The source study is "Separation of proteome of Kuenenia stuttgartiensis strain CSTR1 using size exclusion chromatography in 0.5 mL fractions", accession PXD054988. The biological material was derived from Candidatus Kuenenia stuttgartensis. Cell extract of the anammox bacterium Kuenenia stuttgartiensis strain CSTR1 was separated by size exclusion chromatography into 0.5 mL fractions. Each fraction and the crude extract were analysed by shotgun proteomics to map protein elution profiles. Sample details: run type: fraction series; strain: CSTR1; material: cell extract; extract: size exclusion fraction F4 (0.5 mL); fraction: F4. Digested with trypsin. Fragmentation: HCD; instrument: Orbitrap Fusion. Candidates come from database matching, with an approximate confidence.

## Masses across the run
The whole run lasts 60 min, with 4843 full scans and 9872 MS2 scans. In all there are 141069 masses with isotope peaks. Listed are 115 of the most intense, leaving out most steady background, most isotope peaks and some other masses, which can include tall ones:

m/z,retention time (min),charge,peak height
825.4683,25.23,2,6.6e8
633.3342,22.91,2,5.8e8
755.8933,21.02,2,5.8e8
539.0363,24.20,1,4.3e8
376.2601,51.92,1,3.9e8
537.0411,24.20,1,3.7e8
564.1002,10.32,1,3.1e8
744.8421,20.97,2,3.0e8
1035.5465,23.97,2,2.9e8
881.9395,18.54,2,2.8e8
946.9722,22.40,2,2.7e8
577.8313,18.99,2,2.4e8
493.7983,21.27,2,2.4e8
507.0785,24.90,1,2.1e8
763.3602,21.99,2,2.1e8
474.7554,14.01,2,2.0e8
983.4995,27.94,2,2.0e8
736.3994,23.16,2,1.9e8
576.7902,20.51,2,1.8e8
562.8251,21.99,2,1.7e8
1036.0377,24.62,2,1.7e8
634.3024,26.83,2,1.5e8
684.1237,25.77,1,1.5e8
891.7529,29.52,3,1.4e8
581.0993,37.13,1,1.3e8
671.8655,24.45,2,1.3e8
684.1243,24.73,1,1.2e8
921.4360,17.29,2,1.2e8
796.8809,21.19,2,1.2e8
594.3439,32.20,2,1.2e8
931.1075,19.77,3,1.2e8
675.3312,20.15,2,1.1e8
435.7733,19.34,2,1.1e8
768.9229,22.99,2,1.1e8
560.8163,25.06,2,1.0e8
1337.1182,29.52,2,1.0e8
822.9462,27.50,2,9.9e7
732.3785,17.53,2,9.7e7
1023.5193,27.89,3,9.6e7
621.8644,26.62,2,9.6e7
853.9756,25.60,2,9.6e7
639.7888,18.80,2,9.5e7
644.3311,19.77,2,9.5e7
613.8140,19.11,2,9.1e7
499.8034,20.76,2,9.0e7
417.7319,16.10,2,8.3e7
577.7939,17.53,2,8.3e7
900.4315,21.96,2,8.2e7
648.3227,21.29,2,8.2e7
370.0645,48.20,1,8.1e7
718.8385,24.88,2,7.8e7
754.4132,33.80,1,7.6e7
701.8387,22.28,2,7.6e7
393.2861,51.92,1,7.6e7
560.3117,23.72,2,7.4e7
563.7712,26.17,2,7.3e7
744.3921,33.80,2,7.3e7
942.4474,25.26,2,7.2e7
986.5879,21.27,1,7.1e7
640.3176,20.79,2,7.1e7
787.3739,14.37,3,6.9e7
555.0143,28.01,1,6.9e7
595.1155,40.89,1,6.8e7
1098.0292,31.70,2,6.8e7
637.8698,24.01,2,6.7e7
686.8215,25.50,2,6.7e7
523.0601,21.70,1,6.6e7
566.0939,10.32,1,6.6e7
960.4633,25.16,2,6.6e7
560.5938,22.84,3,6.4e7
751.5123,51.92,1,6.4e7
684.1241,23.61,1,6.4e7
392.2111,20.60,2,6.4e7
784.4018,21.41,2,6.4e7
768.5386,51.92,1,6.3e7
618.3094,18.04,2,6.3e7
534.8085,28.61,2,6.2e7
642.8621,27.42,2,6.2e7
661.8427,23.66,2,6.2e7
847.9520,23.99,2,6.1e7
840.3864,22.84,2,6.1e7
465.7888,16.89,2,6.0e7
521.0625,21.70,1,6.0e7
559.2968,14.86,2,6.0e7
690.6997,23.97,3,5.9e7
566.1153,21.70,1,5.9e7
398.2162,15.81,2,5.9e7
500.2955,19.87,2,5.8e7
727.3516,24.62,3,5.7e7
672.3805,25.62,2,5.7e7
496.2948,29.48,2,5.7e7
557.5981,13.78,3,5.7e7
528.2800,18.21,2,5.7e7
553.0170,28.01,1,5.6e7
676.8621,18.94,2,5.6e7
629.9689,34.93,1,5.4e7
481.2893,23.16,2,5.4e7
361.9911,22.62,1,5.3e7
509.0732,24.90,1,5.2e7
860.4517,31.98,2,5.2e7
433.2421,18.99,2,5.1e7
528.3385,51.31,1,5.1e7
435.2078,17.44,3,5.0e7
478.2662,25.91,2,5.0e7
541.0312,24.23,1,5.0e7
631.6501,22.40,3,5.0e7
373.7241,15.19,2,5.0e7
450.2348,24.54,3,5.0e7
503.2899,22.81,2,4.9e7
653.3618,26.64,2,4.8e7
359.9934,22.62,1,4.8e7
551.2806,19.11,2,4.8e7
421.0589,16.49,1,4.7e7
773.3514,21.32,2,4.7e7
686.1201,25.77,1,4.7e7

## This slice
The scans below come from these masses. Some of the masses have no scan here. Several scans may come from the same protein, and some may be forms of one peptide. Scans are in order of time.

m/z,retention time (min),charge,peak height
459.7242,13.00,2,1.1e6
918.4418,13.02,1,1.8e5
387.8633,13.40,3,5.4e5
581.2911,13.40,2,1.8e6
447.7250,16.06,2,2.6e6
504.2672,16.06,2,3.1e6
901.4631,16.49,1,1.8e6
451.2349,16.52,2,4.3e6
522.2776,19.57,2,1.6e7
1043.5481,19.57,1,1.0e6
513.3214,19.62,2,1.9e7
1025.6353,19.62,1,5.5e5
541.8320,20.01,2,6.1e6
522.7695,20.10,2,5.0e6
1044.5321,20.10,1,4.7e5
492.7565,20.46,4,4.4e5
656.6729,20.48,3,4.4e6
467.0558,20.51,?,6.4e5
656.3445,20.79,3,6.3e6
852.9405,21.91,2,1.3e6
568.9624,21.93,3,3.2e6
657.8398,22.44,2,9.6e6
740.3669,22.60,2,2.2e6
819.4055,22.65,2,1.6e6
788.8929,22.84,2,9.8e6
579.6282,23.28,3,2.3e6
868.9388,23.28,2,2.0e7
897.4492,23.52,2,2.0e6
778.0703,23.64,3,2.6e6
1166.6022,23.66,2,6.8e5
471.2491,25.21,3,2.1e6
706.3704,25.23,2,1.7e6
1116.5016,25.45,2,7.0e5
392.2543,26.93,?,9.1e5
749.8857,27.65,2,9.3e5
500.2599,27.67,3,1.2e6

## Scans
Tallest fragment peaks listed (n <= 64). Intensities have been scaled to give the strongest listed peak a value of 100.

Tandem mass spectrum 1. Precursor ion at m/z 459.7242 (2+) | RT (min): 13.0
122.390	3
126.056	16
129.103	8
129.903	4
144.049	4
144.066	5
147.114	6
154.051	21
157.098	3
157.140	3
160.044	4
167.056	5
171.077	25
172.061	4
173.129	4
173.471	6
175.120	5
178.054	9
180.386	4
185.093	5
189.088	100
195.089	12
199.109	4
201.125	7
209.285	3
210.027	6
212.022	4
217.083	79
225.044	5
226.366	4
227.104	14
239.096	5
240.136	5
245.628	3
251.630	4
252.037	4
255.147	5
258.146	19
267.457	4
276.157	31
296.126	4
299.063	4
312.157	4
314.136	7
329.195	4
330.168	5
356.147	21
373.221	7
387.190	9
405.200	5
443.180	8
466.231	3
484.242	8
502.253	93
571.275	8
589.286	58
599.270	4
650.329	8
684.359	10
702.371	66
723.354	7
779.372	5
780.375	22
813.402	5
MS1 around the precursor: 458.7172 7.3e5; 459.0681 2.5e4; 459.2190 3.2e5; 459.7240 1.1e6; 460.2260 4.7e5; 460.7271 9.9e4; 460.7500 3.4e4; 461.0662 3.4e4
Annotation: 147.114 y1; 276.157 y2; 405.200 y3; 502.253 y4; 251.630 y4++; 589.286 y5; 702.371 y6; 217.083 b2; 330.168 b3; 129.103 y1-H2O; 258.146 y2-H2O; 387.190 y3-H2O; 484.242 y4-H2O; 571.275 y5-H2O; 684.359 y6-H2O; 813.402 y7-H2O; 312.157 b3-H2O; 189.088 a2; 157.098 internal SP-CO; 173.129 internal LS-CO; 185.093 internal SP; 199.109 internal PE-CO; 201.125 internal LS; 227.104 internal PE; 296.126 internal SPE-H2O; 314.136 internal SPE; 356.147 internal PEE; 443.180 internal SPEE
Top candidate: SELSPEEK
Conf.: 99%
From: DNA-directed RNA polymerase subunit beta (rpoB, Q1Q128, Kuenenia stuttgartiensis)

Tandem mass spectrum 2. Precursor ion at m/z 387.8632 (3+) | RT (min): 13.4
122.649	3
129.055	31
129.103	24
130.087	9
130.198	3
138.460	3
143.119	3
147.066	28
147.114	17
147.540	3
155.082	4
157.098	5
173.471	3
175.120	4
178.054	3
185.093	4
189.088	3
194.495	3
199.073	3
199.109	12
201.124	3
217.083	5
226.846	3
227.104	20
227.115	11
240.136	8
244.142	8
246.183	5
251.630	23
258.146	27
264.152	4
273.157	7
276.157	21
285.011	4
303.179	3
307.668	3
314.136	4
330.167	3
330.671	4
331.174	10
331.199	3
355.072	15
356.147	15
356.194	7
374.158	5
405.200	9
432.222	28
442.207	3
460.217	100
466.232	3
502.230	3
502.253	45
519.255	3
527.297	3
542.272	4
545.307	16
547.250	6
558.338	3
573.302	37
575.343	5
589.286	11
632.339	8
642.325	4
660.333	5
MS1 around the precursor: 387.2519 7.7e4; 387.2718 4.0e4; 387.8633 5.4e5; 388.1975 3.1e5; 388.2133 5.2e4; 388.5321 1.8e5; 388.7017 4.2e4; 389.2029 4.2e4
Relative to scan 1, the neutral mass is about 243.13 Da heavier. Recurring here: scan 1's y1, y2, y3, y4, y4++ and y5. Moved by the same mass: that scan's b2 to 460.217 (b4 here), b3 to 573.302 (b5 here).
Annotation: 147.114 y1; 276.157 y2; 405.200 y3; 502.253 y4; 251.630 y4++; 589.286 y5; 244.142 b2; 331.174 b3; 460.217 b4; 573.302 b5; 660.333 b6; 330.671 b6++; 129.103 y1-H2O; 130.087 y1-NH3; 258.146 y2-H2O; 227.115 b2-NH3; 442.207 b4-H2O; 642.325 b6-H2O; 303.179 a3; 432.222 a4; 545.307 a5; 632.339 a6; 157.098 internal SP-CO; 185.093 internal SP; 189.088 internal SE-CO; 199.073 internal SE-H2O; 199.109 internal PE-CO; 201.124 internal LS; 217.083 internal SE; 227.104 internal PE; 314.136 internal SPE; 330.167 internal SEL; 356.147 internal PEE
Top candidate: SRSELSPEEK
Conf.: 99%
From: DNA-directed RNA polymerase subunit beta (rpoB, Q1Q128, Kuenenia stuttgartiensis)

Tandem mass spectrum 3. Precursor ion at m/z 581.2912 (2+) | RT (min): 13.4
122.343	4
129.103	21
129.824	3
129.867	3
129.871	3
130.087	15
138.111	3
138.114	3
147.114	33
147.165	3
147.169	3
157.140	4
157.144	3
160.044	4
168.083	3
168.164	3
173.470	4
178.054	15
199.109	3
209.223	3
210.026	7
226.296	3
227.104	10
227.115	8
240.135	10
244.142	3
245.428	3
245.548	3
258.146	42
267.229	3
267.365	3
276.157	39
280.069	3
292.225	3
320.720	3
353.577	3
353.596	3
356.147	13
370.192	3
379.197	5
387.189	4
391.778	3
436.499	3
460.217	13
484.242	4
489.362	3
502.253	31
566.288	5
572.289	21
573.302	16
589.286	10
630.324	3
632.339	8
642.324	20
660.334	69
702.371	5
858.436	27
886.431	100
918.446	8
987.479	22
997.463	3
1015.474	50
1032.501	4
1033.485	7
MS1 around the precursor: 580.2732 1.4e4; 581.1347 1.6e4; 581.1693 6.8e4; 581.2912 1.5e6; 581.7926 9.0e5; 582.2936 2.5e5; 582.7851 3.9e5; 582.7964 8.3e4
Same neutral mass as scan 2, in a different charge state and at about the same time. Recurring here: scan 2's b2, b4, b5, b6, y1, y2, y4 and y5.
Annotation: 147.114 y1; 276.157 y2; 502.253 y4; 589.286 y5; 702.371 y6; 918.446 y8; 244.142 b2; 460.217 b4; 573.302 b5; 660.334 b6; 379.197 b7++; 886.431 b8; 1015.474 b9; 129.103 y1-H2O; 130.087 y1-NH3; 258.146 y2-H2O; 387.189 y3-H2O; 484.242 y4-H2O; 227.115 b2-NH3; 642.324 b6-H2O; 370.192 b7-H2O++; 997.463 b9-H2O; 632.339 a6; 858.436 a8; 987.479 a9; 572.289 prec-H2O++; 199.109 internal PE-CO; 227.104 internal PE; 356.147 internal PEE
Top candidate: SRSELSPEEK
Conf.: 99%
From: DNA-directed RNA polymerase subunit beta (rpoB, Q1Q128, Kuenenia stuttgartiensis)

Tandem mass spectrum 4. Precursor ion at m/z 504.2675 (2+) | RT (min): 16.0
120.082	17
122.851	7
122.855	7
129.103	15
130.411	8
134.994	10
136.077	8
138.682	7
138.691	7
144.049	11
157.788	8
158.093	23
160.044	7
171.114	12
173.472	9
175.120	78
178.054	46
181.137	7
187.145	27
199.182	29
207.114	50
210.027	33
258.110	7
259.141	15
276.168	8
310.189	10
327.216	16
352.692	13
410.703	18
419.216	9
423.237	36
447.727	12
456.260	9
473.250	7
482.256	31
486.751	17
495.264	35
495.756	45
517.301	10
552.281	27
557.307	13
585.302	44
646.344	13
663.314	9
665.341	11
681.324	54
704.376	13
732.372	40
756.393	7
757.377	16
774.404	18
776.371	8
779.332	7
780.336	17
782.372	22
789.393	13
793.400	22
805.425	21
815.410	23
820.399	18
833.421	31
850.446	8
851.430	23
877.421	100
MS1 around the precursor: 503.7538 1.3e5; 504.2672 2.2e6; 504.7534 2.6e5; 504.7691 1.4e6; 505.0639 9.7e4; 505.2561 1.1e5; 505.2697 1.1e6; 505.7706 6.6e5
Annotation: 175.120 y1; 276.168 y2; 423.237 y3; 552.281 y4; 681.324 y5; 419.216 y6++; 447.727 y7++; 171.114 b2; 327.216 b3; 456.260 b4; 585.302 b5; 732.372 b6; 833.421 b7; 158.093 y1-NH3; 259.141 y2-NH3; 663.314 y5-H2O; 820.399 y6-NH3; 410.703 y6-NH3++; 877.421 y7-NH3; 310.189 b3-NH3; 815.410 b7-H2O; 557.307 a5; 704.376 a6; 805.425 a7; 495.264 prec-H2O++; 495.756 prec-NH3++; 120.082 immonium F
Top candidate: LGREEFTR
Conf.: 99%
From: DNA-directed RNA polymerase subunit beta (rpoB, Q1Q128, Kuenenia stuttgartiensis)

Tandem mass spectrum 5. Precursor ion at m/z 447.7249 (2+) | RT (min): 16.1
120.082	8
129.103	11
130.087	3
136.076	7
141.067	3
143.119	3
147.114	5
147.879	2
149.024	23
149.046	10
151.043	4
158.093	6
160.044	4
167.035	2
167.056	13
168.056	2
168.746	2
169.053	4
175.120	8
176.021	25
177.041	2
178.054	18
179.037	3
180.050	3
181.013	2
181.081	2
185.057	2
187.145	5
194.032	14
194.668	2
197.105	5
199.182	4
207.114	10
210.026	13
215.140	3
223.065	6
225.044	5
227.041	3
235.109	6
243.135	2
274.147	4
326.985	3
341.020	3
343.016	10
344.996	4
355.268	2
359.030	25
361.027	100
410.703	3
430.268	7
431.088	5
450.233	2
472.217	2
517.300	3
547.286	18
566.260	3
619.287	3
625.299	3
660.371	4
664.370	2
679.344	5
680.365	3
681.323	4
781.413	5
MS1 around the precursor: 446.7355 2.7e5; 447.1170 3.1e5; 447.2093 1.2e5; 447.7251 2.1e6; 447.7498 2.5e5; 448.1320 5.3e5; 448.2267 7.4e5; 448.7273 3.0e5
Against scan 4, this peptide measures about 113.09 Da lighter. The two peak together, so the shorter may have broken off the longer in the ion source. Shared peaks include that scan's y1 and y5. Moved by the same mass: scan 4's b5 to 472.217 (b4 here), b6 to 619.287 (b5 here).
Annotation: 175.120 y1; 681.323 y5; 472.217 b4; 619.287 b5; 158.093 y1-NH3; 410.703 y6-NH3++; 197.105 b2-NH3; 120.082 immonium F
Top candidate: GREEFTR
Conf.: 60%
Runners-up: anything else (40%)
From: DNA-directed RNA polymerase subunit beta (rpoB, Q1Q128, Kuenenia stuttgartiensis), if the peptide is right

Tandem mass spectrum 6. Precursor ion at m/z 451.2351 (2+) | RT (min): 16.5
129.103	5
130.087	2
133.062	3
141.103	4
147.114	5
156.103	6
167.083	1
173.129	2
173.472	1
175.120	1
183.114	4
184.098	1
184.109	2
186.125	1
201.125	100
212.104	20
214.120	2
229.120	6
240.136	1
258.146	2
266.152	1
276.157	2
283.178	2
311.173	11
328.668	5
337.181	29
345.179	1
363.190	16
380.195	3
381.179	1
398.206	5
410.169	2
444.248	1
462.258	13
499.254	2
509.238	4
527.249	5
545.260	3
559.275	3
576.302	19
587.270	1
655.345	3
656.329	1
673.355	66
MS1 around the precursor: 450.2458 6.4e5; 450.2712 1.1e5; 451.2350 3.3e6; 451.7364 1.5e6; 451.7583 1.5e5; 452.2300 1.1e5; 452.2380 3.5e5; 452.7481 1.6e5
Annotation: 147.114 y1; 276.157 y2; 363.190 y3; 462.258 y4; 576.302 y5; 673.355 y6; 337.181 y6++; 229.120 b2; 129.103 y1-H2O; 130.087 y1-NH3; 258.146 y2-H2O; 345.179 y3-H2O; 444.248 y4-H2O; 559.275 y5-NH3; 655.345 y6-H2O; 656.329 y6-NH3; 328.668 y6-NH3++; 201.125 a2; 184.109 internal PN-CO; 186.125 internal NV-CO; 212.104 internal PN; 214.120 internal NV; 311.173 internal PNV; 398.206 internal PNVS; 527.249 internal PNVSE
Top candidate: DIPNVSEK
Conf.: 98%
From: DNA-directed RNA polymerase subunit beta (rpoB, Q1Q128, Kuenenia stuttgartiensis)

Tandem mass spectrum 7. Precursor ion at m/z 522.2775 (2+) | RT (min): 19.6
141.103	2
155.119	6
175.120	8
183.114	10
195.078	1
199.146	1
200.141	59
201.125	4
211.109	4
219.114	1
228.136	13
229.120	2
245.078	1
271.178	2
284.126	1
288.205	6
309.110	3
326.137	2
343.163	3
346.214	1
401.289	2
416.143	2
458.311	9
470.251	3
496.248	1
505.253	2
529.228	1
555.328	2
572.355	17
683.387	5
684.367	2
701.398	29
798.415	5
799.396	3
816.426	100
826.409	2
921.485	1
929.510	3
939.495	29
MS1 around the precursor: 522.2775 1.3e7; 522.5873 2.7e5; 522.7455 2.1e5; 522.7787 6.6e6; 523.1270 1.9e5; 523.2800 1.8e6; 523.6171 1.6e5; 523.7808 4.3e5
Annotation: 175.120 y1; 288.205 y2; 401.289 y3; 458.311 y4; 572.355 y5; 701.398 y6; 816.426 y7; 929.510 y8; 228.136 b2; 343.163 b3; 271.178 y2-NH3; 555.328 y5-NH3; 683.387 y6-H2O; 684.367 y6-NH3; 798.415 y7-H2O; 799.396 y7-NH3; 211.109 b2-NH3; 326.137 b3-NH3; 200.141 a2; 201.125 internal LD-CO; 229.120 internal LD; 245.078 internal DE; 416.143 internal DENG
Top candidate: NLDENGIIR
Conf.: 99%
From: DNA-directed RNA polymerase subunit beta (rpoB, Q1Q128, Kuenenia stuttgartiensis)

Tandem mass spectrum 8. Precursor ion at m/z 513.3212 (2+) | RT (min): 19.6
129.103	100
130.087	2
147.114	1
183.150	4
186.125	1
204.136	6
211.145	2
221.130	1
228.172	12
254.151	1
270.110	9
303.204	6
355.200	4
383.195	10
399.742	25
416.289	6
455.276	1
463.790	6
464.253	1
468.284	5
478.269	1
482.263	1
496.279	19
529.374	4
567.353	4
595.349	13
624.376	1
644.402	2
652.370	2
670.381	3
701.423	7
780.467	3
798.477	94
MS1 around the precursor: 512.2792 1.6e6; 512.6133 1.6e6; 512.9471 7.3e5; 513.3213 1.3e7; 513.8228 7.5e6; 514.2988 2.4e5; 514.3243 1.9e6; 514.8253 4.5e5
Annotation: 147.114 y1; 204.136 y2; 303.204 y3; 416.289 y4; 529.374 y5; 644.402 y6; 701.423 y7; 798.477 y8; 399.742 y8++; 463.790 y9++; 228.172 b2; 129.103 y1-H2O; 130.087 y1-NH3; 186.125 y2-H2O; 780.467 y8-H2O; 455.276 y9-NH3++; 211.145 b2-NH3; 270.110 internal PGD; 383.195 internal PGDI; 496.279 internal PGDIL; 595.349 internal PGDILV
Top candidate: VKPGDILVGK
Conf.: 99%
From: DNA-directed RNA polymerase subunit beta (rpoB, Q1Q128, Kuenenia stuttgartiensis)

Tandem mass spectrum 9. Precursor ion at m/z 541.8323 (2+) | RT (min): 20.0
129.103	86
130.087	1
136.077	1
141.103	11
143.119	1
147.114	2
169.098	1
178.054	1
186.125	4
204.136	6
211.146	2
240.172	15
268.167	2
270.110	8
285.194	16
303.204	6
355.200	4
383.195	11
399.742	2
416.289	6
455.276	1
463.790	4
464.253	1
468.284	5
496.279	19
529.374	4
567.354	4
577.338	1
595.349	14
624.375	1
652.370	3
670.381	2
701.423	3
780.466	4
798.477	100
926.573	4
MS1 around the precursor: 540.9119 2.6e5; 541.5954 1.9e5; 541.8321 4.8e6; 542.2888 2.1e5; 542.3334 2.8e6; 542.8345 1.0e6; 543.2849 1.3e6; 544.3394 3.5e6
Against scan 8, the neutral mass is about 57.02 Da heavier. The peaks in common include that scan's y2, y3, y4, y5, y7, y8, y8++ and y9++. Shifted by that mass: scan 8's b2 to 285.194.
Annotation: 147.114 y1; 204.136 y2; 303.204 y3; 416.289 y4; 529.374 y5; 701.423 y7; 798.477 y8; 399.742 y8++; 926.573 y9; 463.790 y9++; 285.194 b2; 780.466 b7; 130.087 y1-NH3; 186.125 y2-H2O; 455.276 y9-NH3++; 268.167 b2-NH3; 129.103 a1; 270.110 internal PGD; 383.195 internal PGDI; 496.279 internal PGDIL; 595.349 internal PGDILV
Top candidate: [Carbamidomethyl]-VKPGDILVGK
Conf.: 85%
Runners-up: anything else (15%)
From: DNA-directed RNA polymerase subunit beta (rpoB, Q1Q128, Kuenenia stuttgartiensis)

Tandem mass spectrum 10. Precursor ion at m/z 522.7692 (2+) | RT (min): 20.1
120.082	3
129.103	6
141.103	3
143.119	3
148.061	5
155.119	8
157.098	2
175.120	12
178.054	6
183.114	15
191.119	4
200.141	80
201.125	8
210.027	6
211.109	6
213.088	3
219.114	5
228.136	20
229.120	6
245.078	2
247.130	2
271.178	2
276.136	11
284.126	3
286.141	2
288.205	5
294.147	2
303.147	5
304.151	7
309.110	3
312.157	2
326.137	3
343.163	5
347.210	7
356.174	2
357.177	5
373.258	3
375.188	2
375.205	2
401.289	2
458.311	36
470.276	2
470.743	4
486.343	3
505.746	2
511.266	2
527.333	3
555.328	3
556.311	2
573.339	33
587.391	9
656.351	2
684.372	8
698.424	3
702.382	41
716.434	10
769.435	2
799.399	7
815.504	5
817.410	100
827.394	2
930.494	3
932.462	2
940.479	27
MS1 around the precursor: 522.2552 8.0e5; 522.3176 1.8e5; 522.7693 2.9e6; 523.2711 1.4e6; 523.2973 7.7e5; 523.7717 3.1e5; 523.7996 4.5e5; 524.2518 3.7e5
Relative to scan 7, this peptide measures about 0.98 Da heavier. Shared peaks include scan 7's b2, b3, y1, y2, y3 and y4. Moved by the same mass: scan 7's y5 to 573.339, y6 to 702.382, y7 to 817.410, y8 to 930.494.
Annotation: 175.120 y1; 288.205 y2; 401.289 y3; 458.311 y4; 573.339 y5; 702.382 y6; 817.410 y7; 930.494 y8; 228.136 b2; 343.163 b3; 271.178 y2-NH3; 556.311 y5-NH3; 684.372 y6-H2O; 799.399 y7-H2O; 211.109 b2-NH3; 326.137 b3-NH3; 200.141 a2; 201.125 internal LD-CO; 229.120 internal LD; 245.078 internal DE; 286.141 internal N[Deamidated]GI
Top candidate: NLDEN[Deamidated]GIIR
Conf.: 99%
From: DNA-directed RNA polymerase subunit beta (rpoB, Q1Q128, Kuenenia stuttgartiensis)

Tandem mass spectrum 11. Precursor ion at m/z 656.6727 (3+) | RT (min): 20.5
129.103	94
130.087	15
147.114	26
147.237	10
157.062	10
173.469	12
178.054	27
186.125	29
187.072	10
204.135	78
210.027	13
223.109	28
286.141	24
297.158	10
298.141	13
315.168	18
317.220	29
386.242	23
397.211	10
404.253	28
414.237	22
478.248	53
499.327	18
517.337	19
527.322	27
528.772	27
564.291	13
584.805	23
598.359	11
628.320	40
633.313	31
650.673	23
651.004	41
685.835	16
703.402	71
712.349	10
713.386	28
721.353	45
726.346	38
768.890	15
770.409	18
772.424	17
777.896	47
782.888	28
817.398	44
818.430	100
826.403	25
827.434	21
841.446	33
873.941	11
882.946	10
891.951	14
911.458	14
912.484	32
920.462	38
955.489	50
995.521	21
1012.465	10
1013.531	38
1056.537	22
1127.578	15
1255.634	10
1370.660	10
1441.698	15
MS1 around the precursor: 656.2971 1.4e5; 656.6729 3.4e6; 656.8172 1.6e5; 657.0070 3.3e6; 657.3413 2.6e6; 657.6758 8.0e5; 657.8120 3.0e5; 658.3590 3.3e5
Annotation: 147.114 y1; 204.135 y2; 317.220 y3; 404.253 y4; 517.337 y5; 703.402 y7; 818.430 y8; 955.489 y9; 478.248 y9++; 1056.537 y10; 528.772 y10++; 1127.578 y11; 564.291 y11++; 1255.634 y13; 628.320 y13++; 1370.660 y14; 685.835 y14++; 1441.698 y15; 721.353 y15++; 777.896 y16++; 827.434 y17++; 891.951 y18++; 920.462 y19++; 186.125 b2; 315.168 b3; 414.237 b4; 527.322 b5; 598.359 b6; 713.386 b7; 770.409 b8; 841.446 b9; 912.484 b10; 1013.531 b11; 633.313 b13++; 726.346 b15++; 782.888 b16++; 826.403 b17++; 882.946 b18++; 911.458 b19++; 129.103 y1-H2O; 130.087 y1-NH3; 386.242 y4-H2O; 499.327 y5-H2O; 712.349 y15-H2O++; 768.890 y16-H2O++; 297.158 b3-H2O; 298.141 b3-NH3; 397.211 b4-NH3; 995.521 b11-H2O; 817.398 b17-H2O++; 873.941 b18-H2O++; 650.673 prec-H2O+++; 651.004 prec-NH3+++; 187.072 internal GE; 286.141 internal GEV
Top candidate: KGEVIADGAATHN[Deamidated]GELSLGK
Conf.: 99%
From: DNA-directed RNA polymerase subunit beta (rpoB, Q1Q128, Kuenenia stuttgartiensis)

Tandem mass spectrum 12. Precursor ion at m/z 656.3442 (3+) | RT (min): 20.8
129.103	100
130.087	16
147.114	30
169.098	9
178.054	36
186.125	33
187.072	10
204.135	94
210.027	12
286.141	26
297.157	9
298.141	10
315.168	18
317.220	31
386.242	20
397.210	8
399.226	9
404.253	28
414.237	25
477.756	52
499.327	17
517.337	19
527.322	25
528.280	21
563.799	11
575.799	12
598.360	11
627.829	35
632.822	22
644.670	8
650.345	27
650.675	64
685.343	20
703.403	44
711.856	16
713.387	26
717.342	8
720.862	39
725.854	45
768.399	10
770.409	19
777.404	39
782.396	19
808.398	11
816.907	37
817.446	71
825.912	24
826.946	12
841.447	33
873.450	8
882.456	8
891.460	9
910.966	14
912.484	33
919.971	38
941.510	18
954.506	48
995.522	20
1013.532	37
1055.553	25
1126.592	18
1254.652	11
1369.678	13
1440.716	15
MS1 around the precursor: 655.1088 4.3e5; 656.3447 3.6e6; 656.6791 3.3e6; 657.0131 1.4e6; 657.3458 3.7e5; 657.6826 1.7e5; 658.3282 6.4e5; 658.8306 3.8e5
Compared with scan 11, the neutral mass is about 0.99 Da lighter. The peaks in common include scan 11's b10, b11, y1, y2, y3, y4, y5 and y7. Shifted by that mass, divided by the ion's charge: scan 11's b13++ to 632.822, b15++ to 725.854, b16++ to 782.396, b17++ to 825.912, b18++ to 882.456.
Annotation: 147.114 y1; 204.135 y2; 317.220 y3; 404.253 y4; 517.337 y5; 703.403 y7; 817.446 y8; 954.506 y9; 477.756 y9++; 1055.553 y10; 528.280 y10++; 1126.592 y11; 563.799 y11++; 1254.652 y13; 627.829 y13++; 1369.678 y14; 685.343 y14++; 1440.716 y15; 720.862 y15++; 777.404 y16++; 826.946 y17++; 891.460 y18++; 919.971 y19++; 186.125 b2; 315.168 b3; 414.237 b4; 527.322 b5; 598.360 b6; 713.387 b7; 770.409 b8; 841.447 b9; 912.484 b10; 1013.532 b11; 575.799 b12++; 632.822 b13++; 725.854 b15++; 782.396 b16++; 825.912 b17++; 882.456 b18++; 910.966 b19++; 129.103 y1-H2O; 130.087 y1-NH3; 386.242 y4-H2O; 499.327 y5-H2O; 711.856 y15-H2O++; 768.399 y16-H2O++; 169.098 b2-NH3; 297.157 b3-H2O; 298.141 b3-NH3; 397.210 b4-NH3; 995.522 b11-H2O; 717.342 b15-NH3++; 816.907 b17-H2O++; 873.450 b18-H2O++; 650.345 prec-H2O+++; 650.675 prec-NH3+++; 187.072 internal GE; 286.141 internal GEV; 399.226 internal GEVI
Top candidate: KGEVIADGAATHNGELSLGK
Conf.: 99%
From: DNA-directed RNA polymerase subunit beta (rpoB, Q1Q128, Kuenenia stuttgartiensis)

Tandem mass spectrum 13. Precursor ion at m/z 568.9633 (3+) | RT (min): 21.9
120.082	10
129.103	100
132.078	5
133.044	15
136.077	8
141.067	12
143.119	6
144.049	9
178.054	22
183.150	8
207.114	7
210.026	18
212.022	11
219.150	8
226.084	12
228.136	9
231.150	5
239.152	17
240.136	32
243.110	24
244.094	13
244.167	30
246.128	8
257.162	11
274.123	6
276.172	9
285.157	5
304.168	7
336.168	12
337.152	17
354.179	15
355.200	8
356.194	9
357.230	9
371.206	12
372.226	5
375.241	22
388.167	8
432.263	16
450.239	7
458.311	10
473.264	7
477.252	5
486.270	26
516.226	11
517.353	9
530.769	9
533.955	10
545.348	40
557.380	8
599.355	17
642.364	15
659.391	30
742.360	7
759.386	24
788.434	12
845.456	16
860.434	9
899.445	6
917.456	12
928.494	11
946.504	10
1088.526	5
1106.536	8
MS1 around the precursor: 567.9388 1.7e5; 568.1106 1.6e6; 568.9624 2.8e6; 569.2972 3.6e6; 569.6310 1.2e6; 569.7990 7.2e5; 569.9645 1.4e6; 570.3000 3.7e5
Annotation: 244.167 y2; 372.226 y3; 486.270 y4; 599.355 y5; 759.386 y6; 860.434 y7; 917.456 y8; 276.172 b2; 375.241 b3; 432.263 b4; 545.348 b5; 659.391 b6; 788.434 b7; 845.456 b8; 946.504 b9; 1106.536 b10; 355.200 y3-NH3; 742.360 y6-NH3; 899.445 y8-H2O; 357.230 b3-H2O; 642.364 b6-NH3; 928.494 b9-H2O; 1088.526 b10-H2O; 517.353 a5; 226.084 internal NE-H2O; 228.136 internal LN; 243.110 internal NQ; 244.094 internal NE; 246.128 internal C[Carbamidomethyl]L-CO; 257.162 internal QK; 274.123 internal C[Carbamidomethyl]L; 285.157 internal GLN; 304.168 internal FVG; 356.194 internal LNQ; 371.206 internal NQK; 388.167 internal C[Carbamidomethyl]LN; 516.226 internal C[Carbamidomethyl]LNQ; 120.082 immonium F; 133.044 immonium C(cam)
Top candidate: KFVGLNEGTC[Carbamidomethyl]LNQKP
Conf.: 99%
From: DNA-directed RNA polymerase subunit beta (rpoB, Q1Q128, Kuenenia stuttgartiensis)

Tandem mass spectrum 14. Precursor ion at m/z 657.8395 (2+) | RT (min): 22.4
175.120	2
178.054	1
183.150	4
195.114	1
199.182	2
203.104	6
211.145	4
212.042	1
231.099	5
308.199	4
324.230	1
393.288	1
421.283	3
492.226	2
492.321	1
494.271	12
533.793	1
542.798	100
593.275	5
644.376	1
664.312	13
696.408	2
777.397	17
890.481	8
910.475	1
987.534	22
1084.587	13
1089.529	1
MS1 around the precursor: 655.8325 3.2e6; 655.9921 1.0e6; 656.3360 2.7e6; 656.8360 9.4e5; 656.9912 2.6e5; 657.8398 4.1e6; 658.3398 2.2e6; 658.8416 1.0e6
Annotation: 175.120 y1; 492.226 y4; 593.275 y5; 664.312 y6; 777.397 y7; 890.481 y8; 987.534 y9; 494.271 y9++; 1084.587 y10; 542.798 y10++; 231.099 b2; 533.793 y10-H2O++; 203.104 a2; 183.150 internal PI-CO; 195.114 internal PP; 211.145 internal PI; 308.199 internal PPI; 324.230 internal PII; 421.283 internal PPII; 492.321 internal PPIIA
Top candidate: TEPPIIATGMER
Conf.: 99%
From: DNA-directed RNA polymerase subunit beta (rpoB, Q1Q128, Kuenenia stuttgartiensis)

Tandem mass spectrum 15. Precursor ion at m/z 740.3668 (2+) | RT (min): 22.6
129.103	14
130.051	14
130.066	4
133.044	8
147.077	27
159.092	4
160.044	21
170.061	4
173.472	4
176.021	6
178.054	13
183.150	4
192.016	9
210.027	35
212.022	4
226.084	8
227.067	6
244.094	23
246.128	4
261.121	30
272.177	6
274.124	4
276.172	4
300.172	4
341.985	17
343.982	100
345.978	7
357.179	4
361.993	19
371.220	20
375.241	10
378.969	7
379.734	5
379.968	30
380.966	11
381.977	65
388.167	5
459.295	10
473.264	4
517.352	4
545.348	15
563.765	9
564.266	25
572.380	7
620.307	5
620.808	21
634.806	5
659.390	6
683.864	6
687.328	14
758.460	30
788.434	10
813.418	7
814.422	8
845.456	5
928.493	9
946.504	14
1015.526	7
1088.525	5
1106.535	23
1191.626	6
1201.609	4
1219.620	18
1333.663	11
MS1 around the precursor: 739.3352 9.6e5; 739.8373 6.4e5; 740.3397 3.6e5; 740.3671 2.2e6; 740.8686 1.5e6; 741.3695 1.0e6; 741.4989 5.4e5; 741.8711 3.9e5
Compared with scan 13, the neutral mass is about 225.15 Da lighter. The peaks in common include that scan's b2, b3, b5, b6, b7, b8, b9 and b10. Shifted by that mass: scan 13's y3 to 147.077 (y1 here), y4 to 261.121 (y2 here).
Annotation: 147.077 y1; 261.121 y2; 276.172 b2; 375.241 b3; 545.348 b5; 659.390 b6; 788.434 b7; 845.456 b8; 946.504 b9; 1106.535 b10; 1219.620 b11; 1333.663 b12; 130.051 y1-NH3; 244.094 y2-NH3; 357.179 y3-NH3; 928.493 b9-H2O; 1088.525 b10-H2O; 1201.609 b11-H2O; 517.352 a5; 1191.626 a11; 388.167 internal C[Carbamidomethyl]LN; 133.044 immonium C(cam)
Top candidate: KFVGLNEGTC[Carbamidomethyl]LNQ
Conf.: 99%
From: DNA-directed RNA polymerase subunit beta (rpoB, Q1Q128, Kuenenia stuttgartiensis)

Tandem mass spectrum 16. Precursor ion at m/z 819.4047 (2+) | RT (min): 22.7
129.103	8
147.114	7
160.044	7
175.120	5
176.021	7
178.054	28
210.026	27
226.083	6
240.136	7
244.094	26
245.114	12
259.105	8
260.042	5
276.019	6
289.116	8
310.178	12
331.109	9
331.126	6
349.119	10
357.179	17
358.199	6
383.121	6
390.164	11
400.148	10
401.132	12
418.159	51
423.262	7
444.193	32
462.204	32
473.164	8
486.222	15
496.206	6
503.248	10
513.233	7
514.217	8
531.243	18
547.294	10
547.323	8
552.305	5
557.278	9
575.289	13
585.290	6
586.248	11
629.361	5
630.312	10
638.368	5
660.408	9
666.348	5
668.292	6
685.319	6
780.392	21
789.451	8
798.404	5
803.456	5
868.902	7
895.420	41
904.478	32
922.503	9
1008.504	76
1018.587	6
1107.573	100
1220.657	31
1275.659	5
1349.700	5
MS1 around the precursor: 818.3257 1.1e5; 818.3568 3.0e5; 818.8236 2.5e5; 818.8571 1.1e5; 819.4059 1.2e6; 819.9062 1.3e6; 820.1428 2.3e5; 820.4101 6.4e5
Annotation: 147.114 y1; 310.178 y2; 423.262 y3; 552.305 y4; 666.348 y5; 780.392 y6; 895.420 y7; 1008.504 y8; 1107.573 y9; 1220.657 y10; 1349.700 y11; 289.116 b3; 418.159 b4; 531.243 b5; 630.312 b6; 129.103 y1-H2O; 400.148 b4-H2O; 401.132 b4-NH3; 513.233 b5-H2O; 514.217 b5-NH3; 390.164 a4; 503.248 a5; 226.083 internal NE-H2O; 244.094 internal NE; 331.126 internal SNE; 357.179 internal NEI; 473.164 internal DNNE
Top candidate: SSNEIVIDNNEIYK
Conf.: 99%
From: DNA-directed RNA polymerase subunit beta (rpoB, Q1Q128, Kuenenia stuttgartiensis)

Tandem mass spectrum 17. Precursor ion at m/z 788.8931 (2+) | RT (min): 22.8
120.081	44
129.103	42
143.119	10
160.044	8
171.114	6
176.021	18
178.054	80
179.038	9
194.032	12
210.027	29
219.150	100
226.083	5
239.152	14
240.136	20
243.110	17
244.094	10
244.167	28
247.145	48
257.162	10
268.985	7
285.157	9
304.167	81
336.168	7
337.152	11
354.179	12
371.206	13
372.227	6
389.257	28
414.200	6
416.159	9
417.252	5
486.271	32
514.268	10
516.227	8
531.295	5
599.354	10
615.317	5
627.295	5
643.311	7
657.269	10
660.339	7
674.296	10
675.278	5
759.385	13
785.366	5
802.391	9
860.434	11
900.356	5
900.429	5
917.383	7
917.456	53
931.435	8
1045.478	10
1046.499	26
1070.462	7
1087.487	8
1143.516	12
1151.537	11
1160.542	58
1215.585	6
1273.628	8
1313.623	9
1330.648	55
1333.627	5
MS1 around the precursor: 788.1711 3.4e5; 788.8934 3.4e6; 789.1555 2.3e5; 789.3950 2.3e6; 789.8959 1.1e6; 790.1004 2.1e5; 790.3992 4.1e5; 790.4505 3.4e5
Compared with scan 13, the neutral mass is about 128.10 Da lighter. The peaks in common include scan 13's y2, y3, y4, y5, y6, y7 and y8. Shifted by that mass: scan 13's b3 to 247.145 (b2 here), b4 to 304.167 (b3 here), b5 to 417.252 (b4 here), b6 to 531.295 (b5 here), b7 to 660.339 (b6 here).
Annotation: 244.167 y2; 372.227 y3; 486.271 y4; 599.354 y5; 759.385 y6; 860.434 y7; 917.456 y8; 1046.499 y9; 1160.542 y10; 1273.628 y11; 1330.648 y12; 247.145 b2; 304.167 b3; 417.252 b4; 531.295 b5; 660.339 b6; 1333.627 b12; 900.429 y8-NH3; 1143.516 y10-NH3; 1313.623 y12-NH3; 514.268 b5-NH3; 643.311 b6-NH3; 219.150 a2; 389.257 a4; 143.119 internal GL-CO; 171.114 internal GL; 226.083 internal NE-H2O; 243.110 internal NQ; 244.094 internal NE; 257.162 internal QK; 285.157 internal GLN; 371.206 internal NQK; 414.200 internal GLNE; 516.227 internal C[Carbamidomethyl]LNQ; 120.081 immonium F
Top candidate: FVGLNEGTC[Carbamidomethyl]LNQKP
Conf.: 99%
From: DNA-directed RNA polymerase subunit beta (rpoB, Q1Q128, Kuenenia stuttgartiensis)

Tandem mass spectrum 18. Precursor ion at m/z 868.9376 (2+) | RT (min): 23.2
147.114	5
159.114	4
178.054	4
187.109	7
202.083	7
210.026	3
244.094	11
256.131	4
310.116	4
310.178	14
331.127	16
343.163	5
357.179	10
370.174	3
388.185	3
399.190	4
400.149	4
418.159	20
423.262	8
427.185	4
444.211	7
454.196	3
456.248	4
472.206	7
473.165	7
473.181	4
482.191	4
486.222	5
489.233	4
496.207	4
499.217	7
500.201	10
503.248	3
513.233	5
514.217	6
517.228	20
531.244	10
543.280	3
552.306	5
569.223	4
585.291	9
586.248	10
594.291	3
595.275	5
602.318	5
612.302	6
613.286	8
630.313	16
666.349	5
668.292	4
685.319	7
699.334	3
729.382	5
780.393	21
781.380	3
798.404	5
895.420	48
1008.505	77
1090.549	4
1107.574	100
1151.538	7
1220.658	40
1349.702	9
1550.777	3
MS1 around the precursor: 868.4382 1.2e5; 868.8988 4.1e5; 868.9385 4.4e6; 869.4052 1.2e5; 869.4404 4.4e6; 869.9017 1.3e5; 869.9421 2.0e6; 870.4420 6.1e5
Compared with scan 16, this peptide measures about 99.07 Da heavier. Recurring here: that scan's y4, y5, y6, y7, y8, y9, y10 and y11. Moved by the same mass: that scan's b3 to 388.185 (b4 here), b4 to 517.228 (b5 here), b5 to 630.313 (b6 here), b6 to 729.382 (b7 here).
Annotation: 147.114 y1; 310.178 y2; 423.262 y3; 552.306 y4; 666.349 y5; 780.393 y6; 895.420 y7; 1008.505 y8; 1107.574 y9; 1220.658 y10; 1349.702 y11; 1550.777 y13; 187.109 b2; 388.185 b4; 517.228 b5; 630.313 b6; 729.382 b7; 1090.549 y9-NH3; 602.318 y10-NH3++; 256.131 b3-H2O; 370.174 b4-H2O; 499.217 b5-H2O; 500.201 b5-NH3; 612.302 b6-H2O; 613.286 b6-NH3; 159.114 a2; 489.233 a5; 202.083 internal SN; 244.094 internal NE; 331.127 internal SNE; 343.163 internal IDN; 357.179 internal NEI; 418.159 internal SSNE; 444.211 internal SNEI; 456.248 internal NEIV; 473.165 internal DNNE
Top candidate: VSSNEIVIDNNEIYK
Conf.: 99%
From: DNA-directed RNA polymerase subunit beta (rpoB, Q1Q128, Kuenenia stuttgartiensis)

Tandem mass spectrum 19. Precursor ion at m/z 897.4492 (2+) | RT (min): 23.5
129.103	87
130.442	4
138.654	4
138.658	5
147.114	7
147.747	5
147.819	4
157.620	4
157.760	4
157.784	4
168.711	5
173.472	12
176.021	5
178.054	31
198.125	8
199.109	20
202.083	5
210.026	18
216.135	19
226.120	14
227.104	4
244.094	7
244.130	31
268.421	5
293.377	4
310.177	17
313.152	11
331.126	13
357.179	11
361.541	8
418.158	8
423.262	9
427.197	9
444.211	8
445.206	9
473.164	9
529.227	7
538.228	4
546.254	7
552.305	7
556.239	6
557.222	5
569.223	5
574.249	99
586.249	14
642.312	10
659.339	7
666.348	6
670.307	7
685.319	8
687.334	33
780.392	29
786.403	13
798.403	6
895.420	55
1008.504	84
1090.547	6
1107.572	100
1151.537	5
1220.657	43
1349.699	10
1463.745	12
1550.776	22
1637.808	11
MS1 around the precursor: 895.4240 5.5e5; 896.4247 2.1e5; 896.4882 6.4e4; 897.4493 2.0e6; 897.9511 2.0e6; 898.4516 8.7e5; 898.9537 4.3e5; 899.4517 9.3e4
Compared with scan 18, this peptide measures about 57.02 Da heavier. The peaks in common include scan 18's y5, y6, y7, y8, y9, y10, y11 and y13. Shifted by that mass: that scan's b2 to 244.130, b4 to 445.206, b5 to 574.249, b6 to 687.334, b7 to 786.403.
Annotation: 147.114 y1; 310.177 y2; 423.262 y3; 552.305 y4; 666.348 y5; 780.392 y6; 895.420 y7; 1008.504 y8; 1107.572 y9; 1220.657 y10; 1349.699 y11; 1463.745 y12; 1550.776 y13; 1637.808 y14; 244.130 b2; 445.206 b4; 574.249 b5; 687.334 b6; 786.403 b7; 1090.547 y9-NH3; 226.120 b2-H2O; 313.152 b3-H2O; 427.197 b4-H2O; 556.239 b5-H2O; 557.222 b5-NH3; 670.307 b6-NH3; 129.103 a1; 216.135 a2; 546.254 a5; 659.339 a6; 202.083 internal SN; 244.094 internal NE; 331.126 internal SNE; 357.179 internal NEI; 418.158 internal SSNE; 444.211 internal SNEI; 473.164 internal DNNE
Top candidate: [Carbamidomethyl]-VSSNEIVIDNNEIYK
Conf.: 60%
Runners-up: anything else (40%)
From: DNA-directed RNA polymerase subunit beta (rpoB, Q1Q128, Kuenenia stuttgartiensis), if the peptide is right

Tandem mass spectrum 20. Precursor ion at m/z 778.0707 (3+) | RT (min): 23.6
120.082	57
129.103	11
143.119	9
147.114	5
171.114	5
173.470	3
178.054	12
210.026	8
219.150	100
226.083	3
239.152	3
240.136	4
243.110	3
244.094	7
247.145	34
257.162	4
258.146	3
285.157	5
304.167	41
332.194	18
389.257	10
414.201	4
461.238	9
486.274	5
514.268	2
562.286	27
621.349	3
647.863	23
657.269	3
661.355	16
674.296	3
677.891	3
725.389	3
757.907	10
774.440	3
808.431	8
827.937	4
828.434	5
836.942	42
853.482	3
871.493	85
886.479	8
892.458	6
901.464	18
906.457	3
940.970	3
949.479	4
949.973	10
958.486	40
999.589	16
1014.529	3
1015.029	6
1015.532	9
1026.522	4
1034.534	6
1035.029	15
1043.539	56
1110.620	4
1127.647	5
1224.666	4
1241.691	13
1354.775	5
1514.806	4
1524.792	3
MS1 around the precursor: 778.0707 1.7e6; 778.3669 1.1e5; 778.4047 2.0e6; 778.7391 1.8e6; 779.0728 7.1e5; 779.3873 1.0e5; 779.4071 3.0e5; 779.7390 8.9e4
Compared with scan 17, the neutral mass is about 755.42 Da heavier. Recurring here: that scan's b2 and b3. Shifted by that mass: scan 17's y2 to 999.589 (y9 here), y3 to 1127.647 (y10 here), y4 to 1241.691 (y11 here), y5 to 1354.775 (y12 here), y6 to 1514.806 (y13 here).
Annotation: 147.114 y1; 332.194 y3; 461.238 y4; 562.286 y5; 661.355 y6; 774.440 y7; 871.493 y8; 999.589 y9; 1127.647 y10; 1241.691 y11; 621.349 y11++; 1354.775 y12; 677.891 y12++; 1514.806 y13; 757.907 y13++; 808.431 y14++; 836.942 y15++; 901.464 y16++; 958.486 y17++; 1015.029 y18++; 1043.539 y19++; 247.145 b2; 304.167 b3; 129.103 y1-H2O; 257.162 y2-H2O; 258.146 y2-NH3; 853.482 y8-H2O; 1110.620 y10-NH3; 1224.666 y11-NH3; 827.937 y15-H2O++; 828.434 y15-NH3++; 892.458 y16-H2O++; 949.479 y17-H2O++; 949.973 y17-NH3++; 1034.534 y19-H2O++; 1035.029 y19-NH3++; 514.268 b5-NH3; 219.150 a2; 143.119 internal GL-CO; 171.114 internal GL; 226.083 internal NE-H2O; 243.110 internal NQ; 244.094 internal NE; 285.157 internal GLN; 414.201 internal GLNE; 120.082 immonium F; 1015.532 y18++ isotope
Top candidate: FVGLNEGTC[Carbamidomethyl]LNQKPIVTEGQK
Conf.: 99%
From: DNA-directed RNA polymerase subunit beta (rpoB, Q1Q128, Kuenenia stuttgartiensis)

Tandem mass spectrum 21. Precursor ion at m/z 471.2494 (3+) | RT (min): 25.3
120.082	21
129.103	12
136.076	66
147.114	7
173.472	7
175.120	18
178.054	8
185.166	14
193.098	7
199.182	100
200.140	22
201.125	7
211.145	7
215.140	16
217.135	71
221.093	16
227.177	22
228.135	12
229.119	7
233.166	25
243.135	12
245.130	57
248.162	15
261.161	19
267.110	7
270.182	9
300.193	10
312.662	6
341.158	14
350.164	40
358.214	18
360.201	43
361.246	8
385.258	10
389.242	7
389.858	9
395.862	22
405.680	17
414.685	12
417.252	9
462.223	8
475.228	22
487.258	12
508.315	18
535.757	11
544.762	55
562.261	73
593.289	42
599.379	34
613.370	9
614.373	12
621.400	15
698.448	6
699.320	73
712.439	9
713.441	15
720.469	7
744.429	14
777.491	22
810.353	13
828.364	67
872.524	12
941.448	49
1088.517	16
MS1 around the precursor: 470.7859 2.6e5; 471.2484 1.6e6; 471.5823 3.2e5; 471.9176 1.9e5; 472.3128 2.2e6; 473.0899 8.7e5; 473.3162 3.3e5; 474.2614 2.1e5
Annotation: 175.120 y1; 360.201 y3; 475.228 y4; 562.261 y5; 699.320 y6; 350.164 y6++; 828.364 y7; 414.685 y7++; 941.448 y8; 1088.517 y9; 544.762 y9++; 593.289 y10++; 395.862 y10+++; 227.177 b2; 341.158 y6-H2O++; 810.353 y7-H2O; 405.680 y7-H2O++; 462.223 y8-H2O++; 535.757 y9-H2O++; 199.182 a2; 211.145 internal IP; 215.140 internal LE-CO; 217.135 internal PF-CO; 233.166 internal FL-CO; 243.135 internal LE; 245.130 internal PF; 261.161 internal FL; 267.110 internal EH; 358.214 internal IPF; 487.258 internal PFLE; 120.082 immonium F
Top candidate: LIPFLEHSDANR
Conf.: 99%
From: DNA-directed RNA polymerase subunit beta (rpoB, Q1Q128, Kuenenia stuttgartiensis)

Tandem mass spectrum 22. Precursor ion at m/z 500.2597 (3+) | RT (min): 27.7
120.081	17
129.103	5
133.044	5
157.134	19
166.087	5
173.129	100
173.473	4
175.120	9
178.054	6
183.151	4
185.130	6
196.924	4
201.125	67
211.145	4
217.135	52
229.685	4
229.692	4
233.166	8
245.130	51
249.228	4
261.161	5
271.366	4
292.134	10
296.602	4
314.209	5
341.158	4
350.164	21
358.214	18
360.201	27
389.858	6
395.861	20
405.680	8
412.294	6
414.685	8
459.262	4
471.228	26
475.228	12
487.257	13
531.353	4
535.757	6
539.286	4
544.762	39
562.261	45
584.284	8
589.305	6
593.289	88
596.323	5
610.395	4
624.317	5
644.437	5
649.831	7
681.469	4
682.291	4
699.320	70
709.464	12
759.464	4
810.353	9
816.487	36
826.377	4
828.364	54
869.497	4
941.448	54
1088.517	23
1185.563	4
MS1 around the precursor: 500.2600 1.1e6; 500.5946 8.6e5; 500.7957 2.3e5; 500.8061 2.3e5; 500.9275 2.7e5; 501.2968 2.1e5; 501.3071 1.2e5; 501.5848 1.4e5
Relative to scan 21, the neutral mass is about 87.03 Da heavier. Shared peaks include scan 21's y6++, y7, y7++, y8, y9, y9++, y10++ and y10+++. Moved by the same mass: scan 21's b2 to 314.209 (b3 here).
Annotation: 175.120 y1; 360.201 y3; 475.228 y4; 562.261 y5; 699.320 y6; 350.164 y6++; 828.364 y7; 414.685 y7++; 941.448 y8; 471.228 y8++; 1088.517 y9; 544.762 y9++; 1185.563 y10; 593.289 y10++; 395.861 y10+++; 649.831 y11++; 201.125 b2; 314.209 b3; 682.291 y6-NH3; 341.158 y6-H2O++; 810.353 y7-H2O; 405.680 y7-H2O++; 535.757 y9-H2O++; 584.284 y10-H2O++; 173.129 a2; 183.151 internal IP-CO; 211.145 internal IP; 217.135 internal PF-CO; 233.166 internal FL-CO; 245.130 internal PF; 261.161 internal FL; 358.214 internal IPF; 487.257 internal PFLE; 624.317 internal PFLEH; 120.081 immonium F
Top candidate: SLIPFLEHSDANR
Conf.: 99%
From: DNA-directed RNA polymerase subunit beta (rpoB, Q1Q128, Kuenenia stuttgartiensis)

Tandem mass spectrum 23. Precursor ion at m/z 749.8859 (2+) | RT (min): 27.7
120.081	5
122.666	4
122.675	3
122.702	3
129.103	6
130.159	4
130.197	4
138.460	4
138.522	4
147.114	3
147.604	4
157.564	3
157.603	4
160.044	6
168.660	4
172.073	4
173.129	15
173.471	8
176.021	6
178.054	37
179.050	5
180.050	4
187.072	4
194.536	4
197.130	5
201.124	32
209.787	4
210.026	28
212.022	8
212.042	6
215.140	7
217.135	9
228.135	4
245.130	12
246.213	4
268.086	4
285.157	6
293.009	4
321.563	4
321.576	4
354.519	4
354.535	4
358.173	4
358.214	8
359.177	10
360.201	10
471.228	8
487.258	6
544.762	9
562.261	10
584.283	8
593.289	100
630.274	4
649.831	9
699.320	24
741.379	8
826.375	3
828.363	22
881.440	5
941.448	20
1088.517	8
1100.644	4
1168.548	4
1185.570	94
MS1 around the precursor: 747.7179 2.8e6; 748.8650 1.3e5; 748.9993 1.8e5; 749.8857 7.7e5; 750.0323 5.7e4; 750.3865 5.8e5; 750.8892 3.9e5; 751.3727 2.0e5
The same neutral mass as scan 22, at another charge and at about the same time. Recurring here: scan 22's y7, y8, y8++, y9, y9++, y10, y10++ and y11++.
Annotation: 360.201 y3; 562.261 y5; 699.320 y6; 828.363 y7; 941.448 y8; 471.228 y8++; 1088.517 y9; 544.762 y9++; 1185.570 y10; 593.289 y10++; 649.831 y11++; 201.124 b2; 1168.548 y10-NH3; 584.283 y10-H2O++; 173.129 a2; 741.379 prec-NH3++; 187.072 internal DA; 217.135 internal PF-CO; 245.130 internal PF; 358.214 internal IPF; 487.258 internal PFLE; 120.081 immonium F
Top candidate: SLIPFLEHSDANR
Conf.: 99%
From: DNA-directed RNA polymerase subunit beta (rpoB, Q1Q128, Kuenenia stuttgartiensis)

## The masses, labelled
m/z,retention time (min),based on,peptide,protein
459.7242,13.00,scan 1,SELSPEEK,rpoB
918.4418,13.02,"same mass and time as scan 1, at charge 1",SELSPEEK,rpoB
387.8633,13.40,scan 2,SRSELSPEEK,rpoB
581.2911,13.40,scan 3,SRSELSPEEK,rpoB
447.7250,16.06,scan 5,GREEFTR (uncertain),"rpoB, if the peptide is right"
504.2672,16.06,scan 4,LGREEFTR,rpoB
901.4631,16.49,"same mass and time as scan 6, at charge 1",DIPNVSEK,rpoB
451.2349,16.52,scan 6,DIPNVSEK,rpoB
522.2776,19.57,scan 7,NLDENGIIR,rpoB
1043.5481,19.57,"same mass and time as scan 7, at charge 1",NLDENGIIR,rpoB
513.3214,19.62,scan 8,VKPGDILVGK,rpoB
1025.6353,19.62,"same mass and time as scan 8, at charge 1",VKPGDILVGK,rpoB
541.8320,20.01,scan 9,[Carbamidomethyl]-VKPGDILVGK,rpoB
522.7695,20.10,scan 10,NLDEN[Deamidated]GIIR,rpoB
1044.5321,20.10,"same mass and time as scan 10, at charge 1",NLDEN[Deamidated]GIIR,rpoB
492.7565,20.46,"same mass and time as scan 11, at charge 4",KGEVIADGAATHN[Deamidated]GELSLGK,rpoB
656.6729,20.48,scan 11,KGEVIADGAATHN[Deamidated]GELSLGK,rpoB
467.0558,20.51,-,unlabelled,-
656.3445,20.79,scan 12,KGEVIADGAATHNGELSLGK,rpoB
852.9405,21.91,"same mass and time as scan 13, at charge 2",KFVGLNEGTC[Carbamidomethyl]LNQKP,rpoB
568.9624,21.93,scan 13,KFVGLNEGTC[Carbamidomethyl]LNQKP,rpoB
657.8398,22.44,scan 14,TEPPIIATGMER,rpoB
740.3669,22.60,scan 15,KFVGLNEGTC[Carbamidomethyl]LNQ,rpoB
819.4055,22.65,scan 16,SSNEIVIDNNEIYK,rpoB
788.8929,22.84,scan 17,FVGLNEGTC[Carbamidomethyl]LNQKP,rpoB
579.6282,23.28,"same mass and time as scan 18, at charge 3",VSSNEIVIDNNEIYK,rpoB
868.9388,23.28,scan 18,VSSNEIVIDNNEIYK,rpoB
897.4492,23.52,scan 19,[Carbamidomethyl]-VSSNEIVIDNNEIYK (uncertain),"rpoB, if the peptide is right"
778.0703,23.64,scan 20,FVGLNEGTC[Carbamidomethyl]LNQKPIVTEGQK,rpoB
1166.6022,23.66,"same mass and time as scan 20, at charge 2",FVGLNEGTC[Carbamidomethyl]LNQKPIVTEGQK,rpoB
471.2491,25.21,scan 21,LIPFLEHSDANR,rpoB
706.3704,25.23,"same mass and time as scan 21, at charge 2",LIPFLEHSDANR,rpoB
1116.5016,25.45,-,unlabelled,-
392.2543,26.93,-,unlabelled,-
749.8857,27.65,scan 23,SLIPFLEHSDANR,rpoB
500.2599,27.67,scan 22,SLIPFLEHSDANR,rpoB

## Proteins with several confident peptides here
- Scans 1, 2, 3, 4, 6, 7, 8, 9, 10, 11, 12, 13, 14, 15, 16, 17, 18, 20, 21, 22 and 23: 16 peptides of DNA-directed RNA polymerase subunit beta (rpoB, Q1Q128, Kuenenia stuttgartiensis). These scans cover residues 598-610, 627-638, 659-673, 676-697, 700-719, 766-781, 785-793, 798-807 and 812-821 of its 1230 residues. Scans 5 and 19 may belong here too.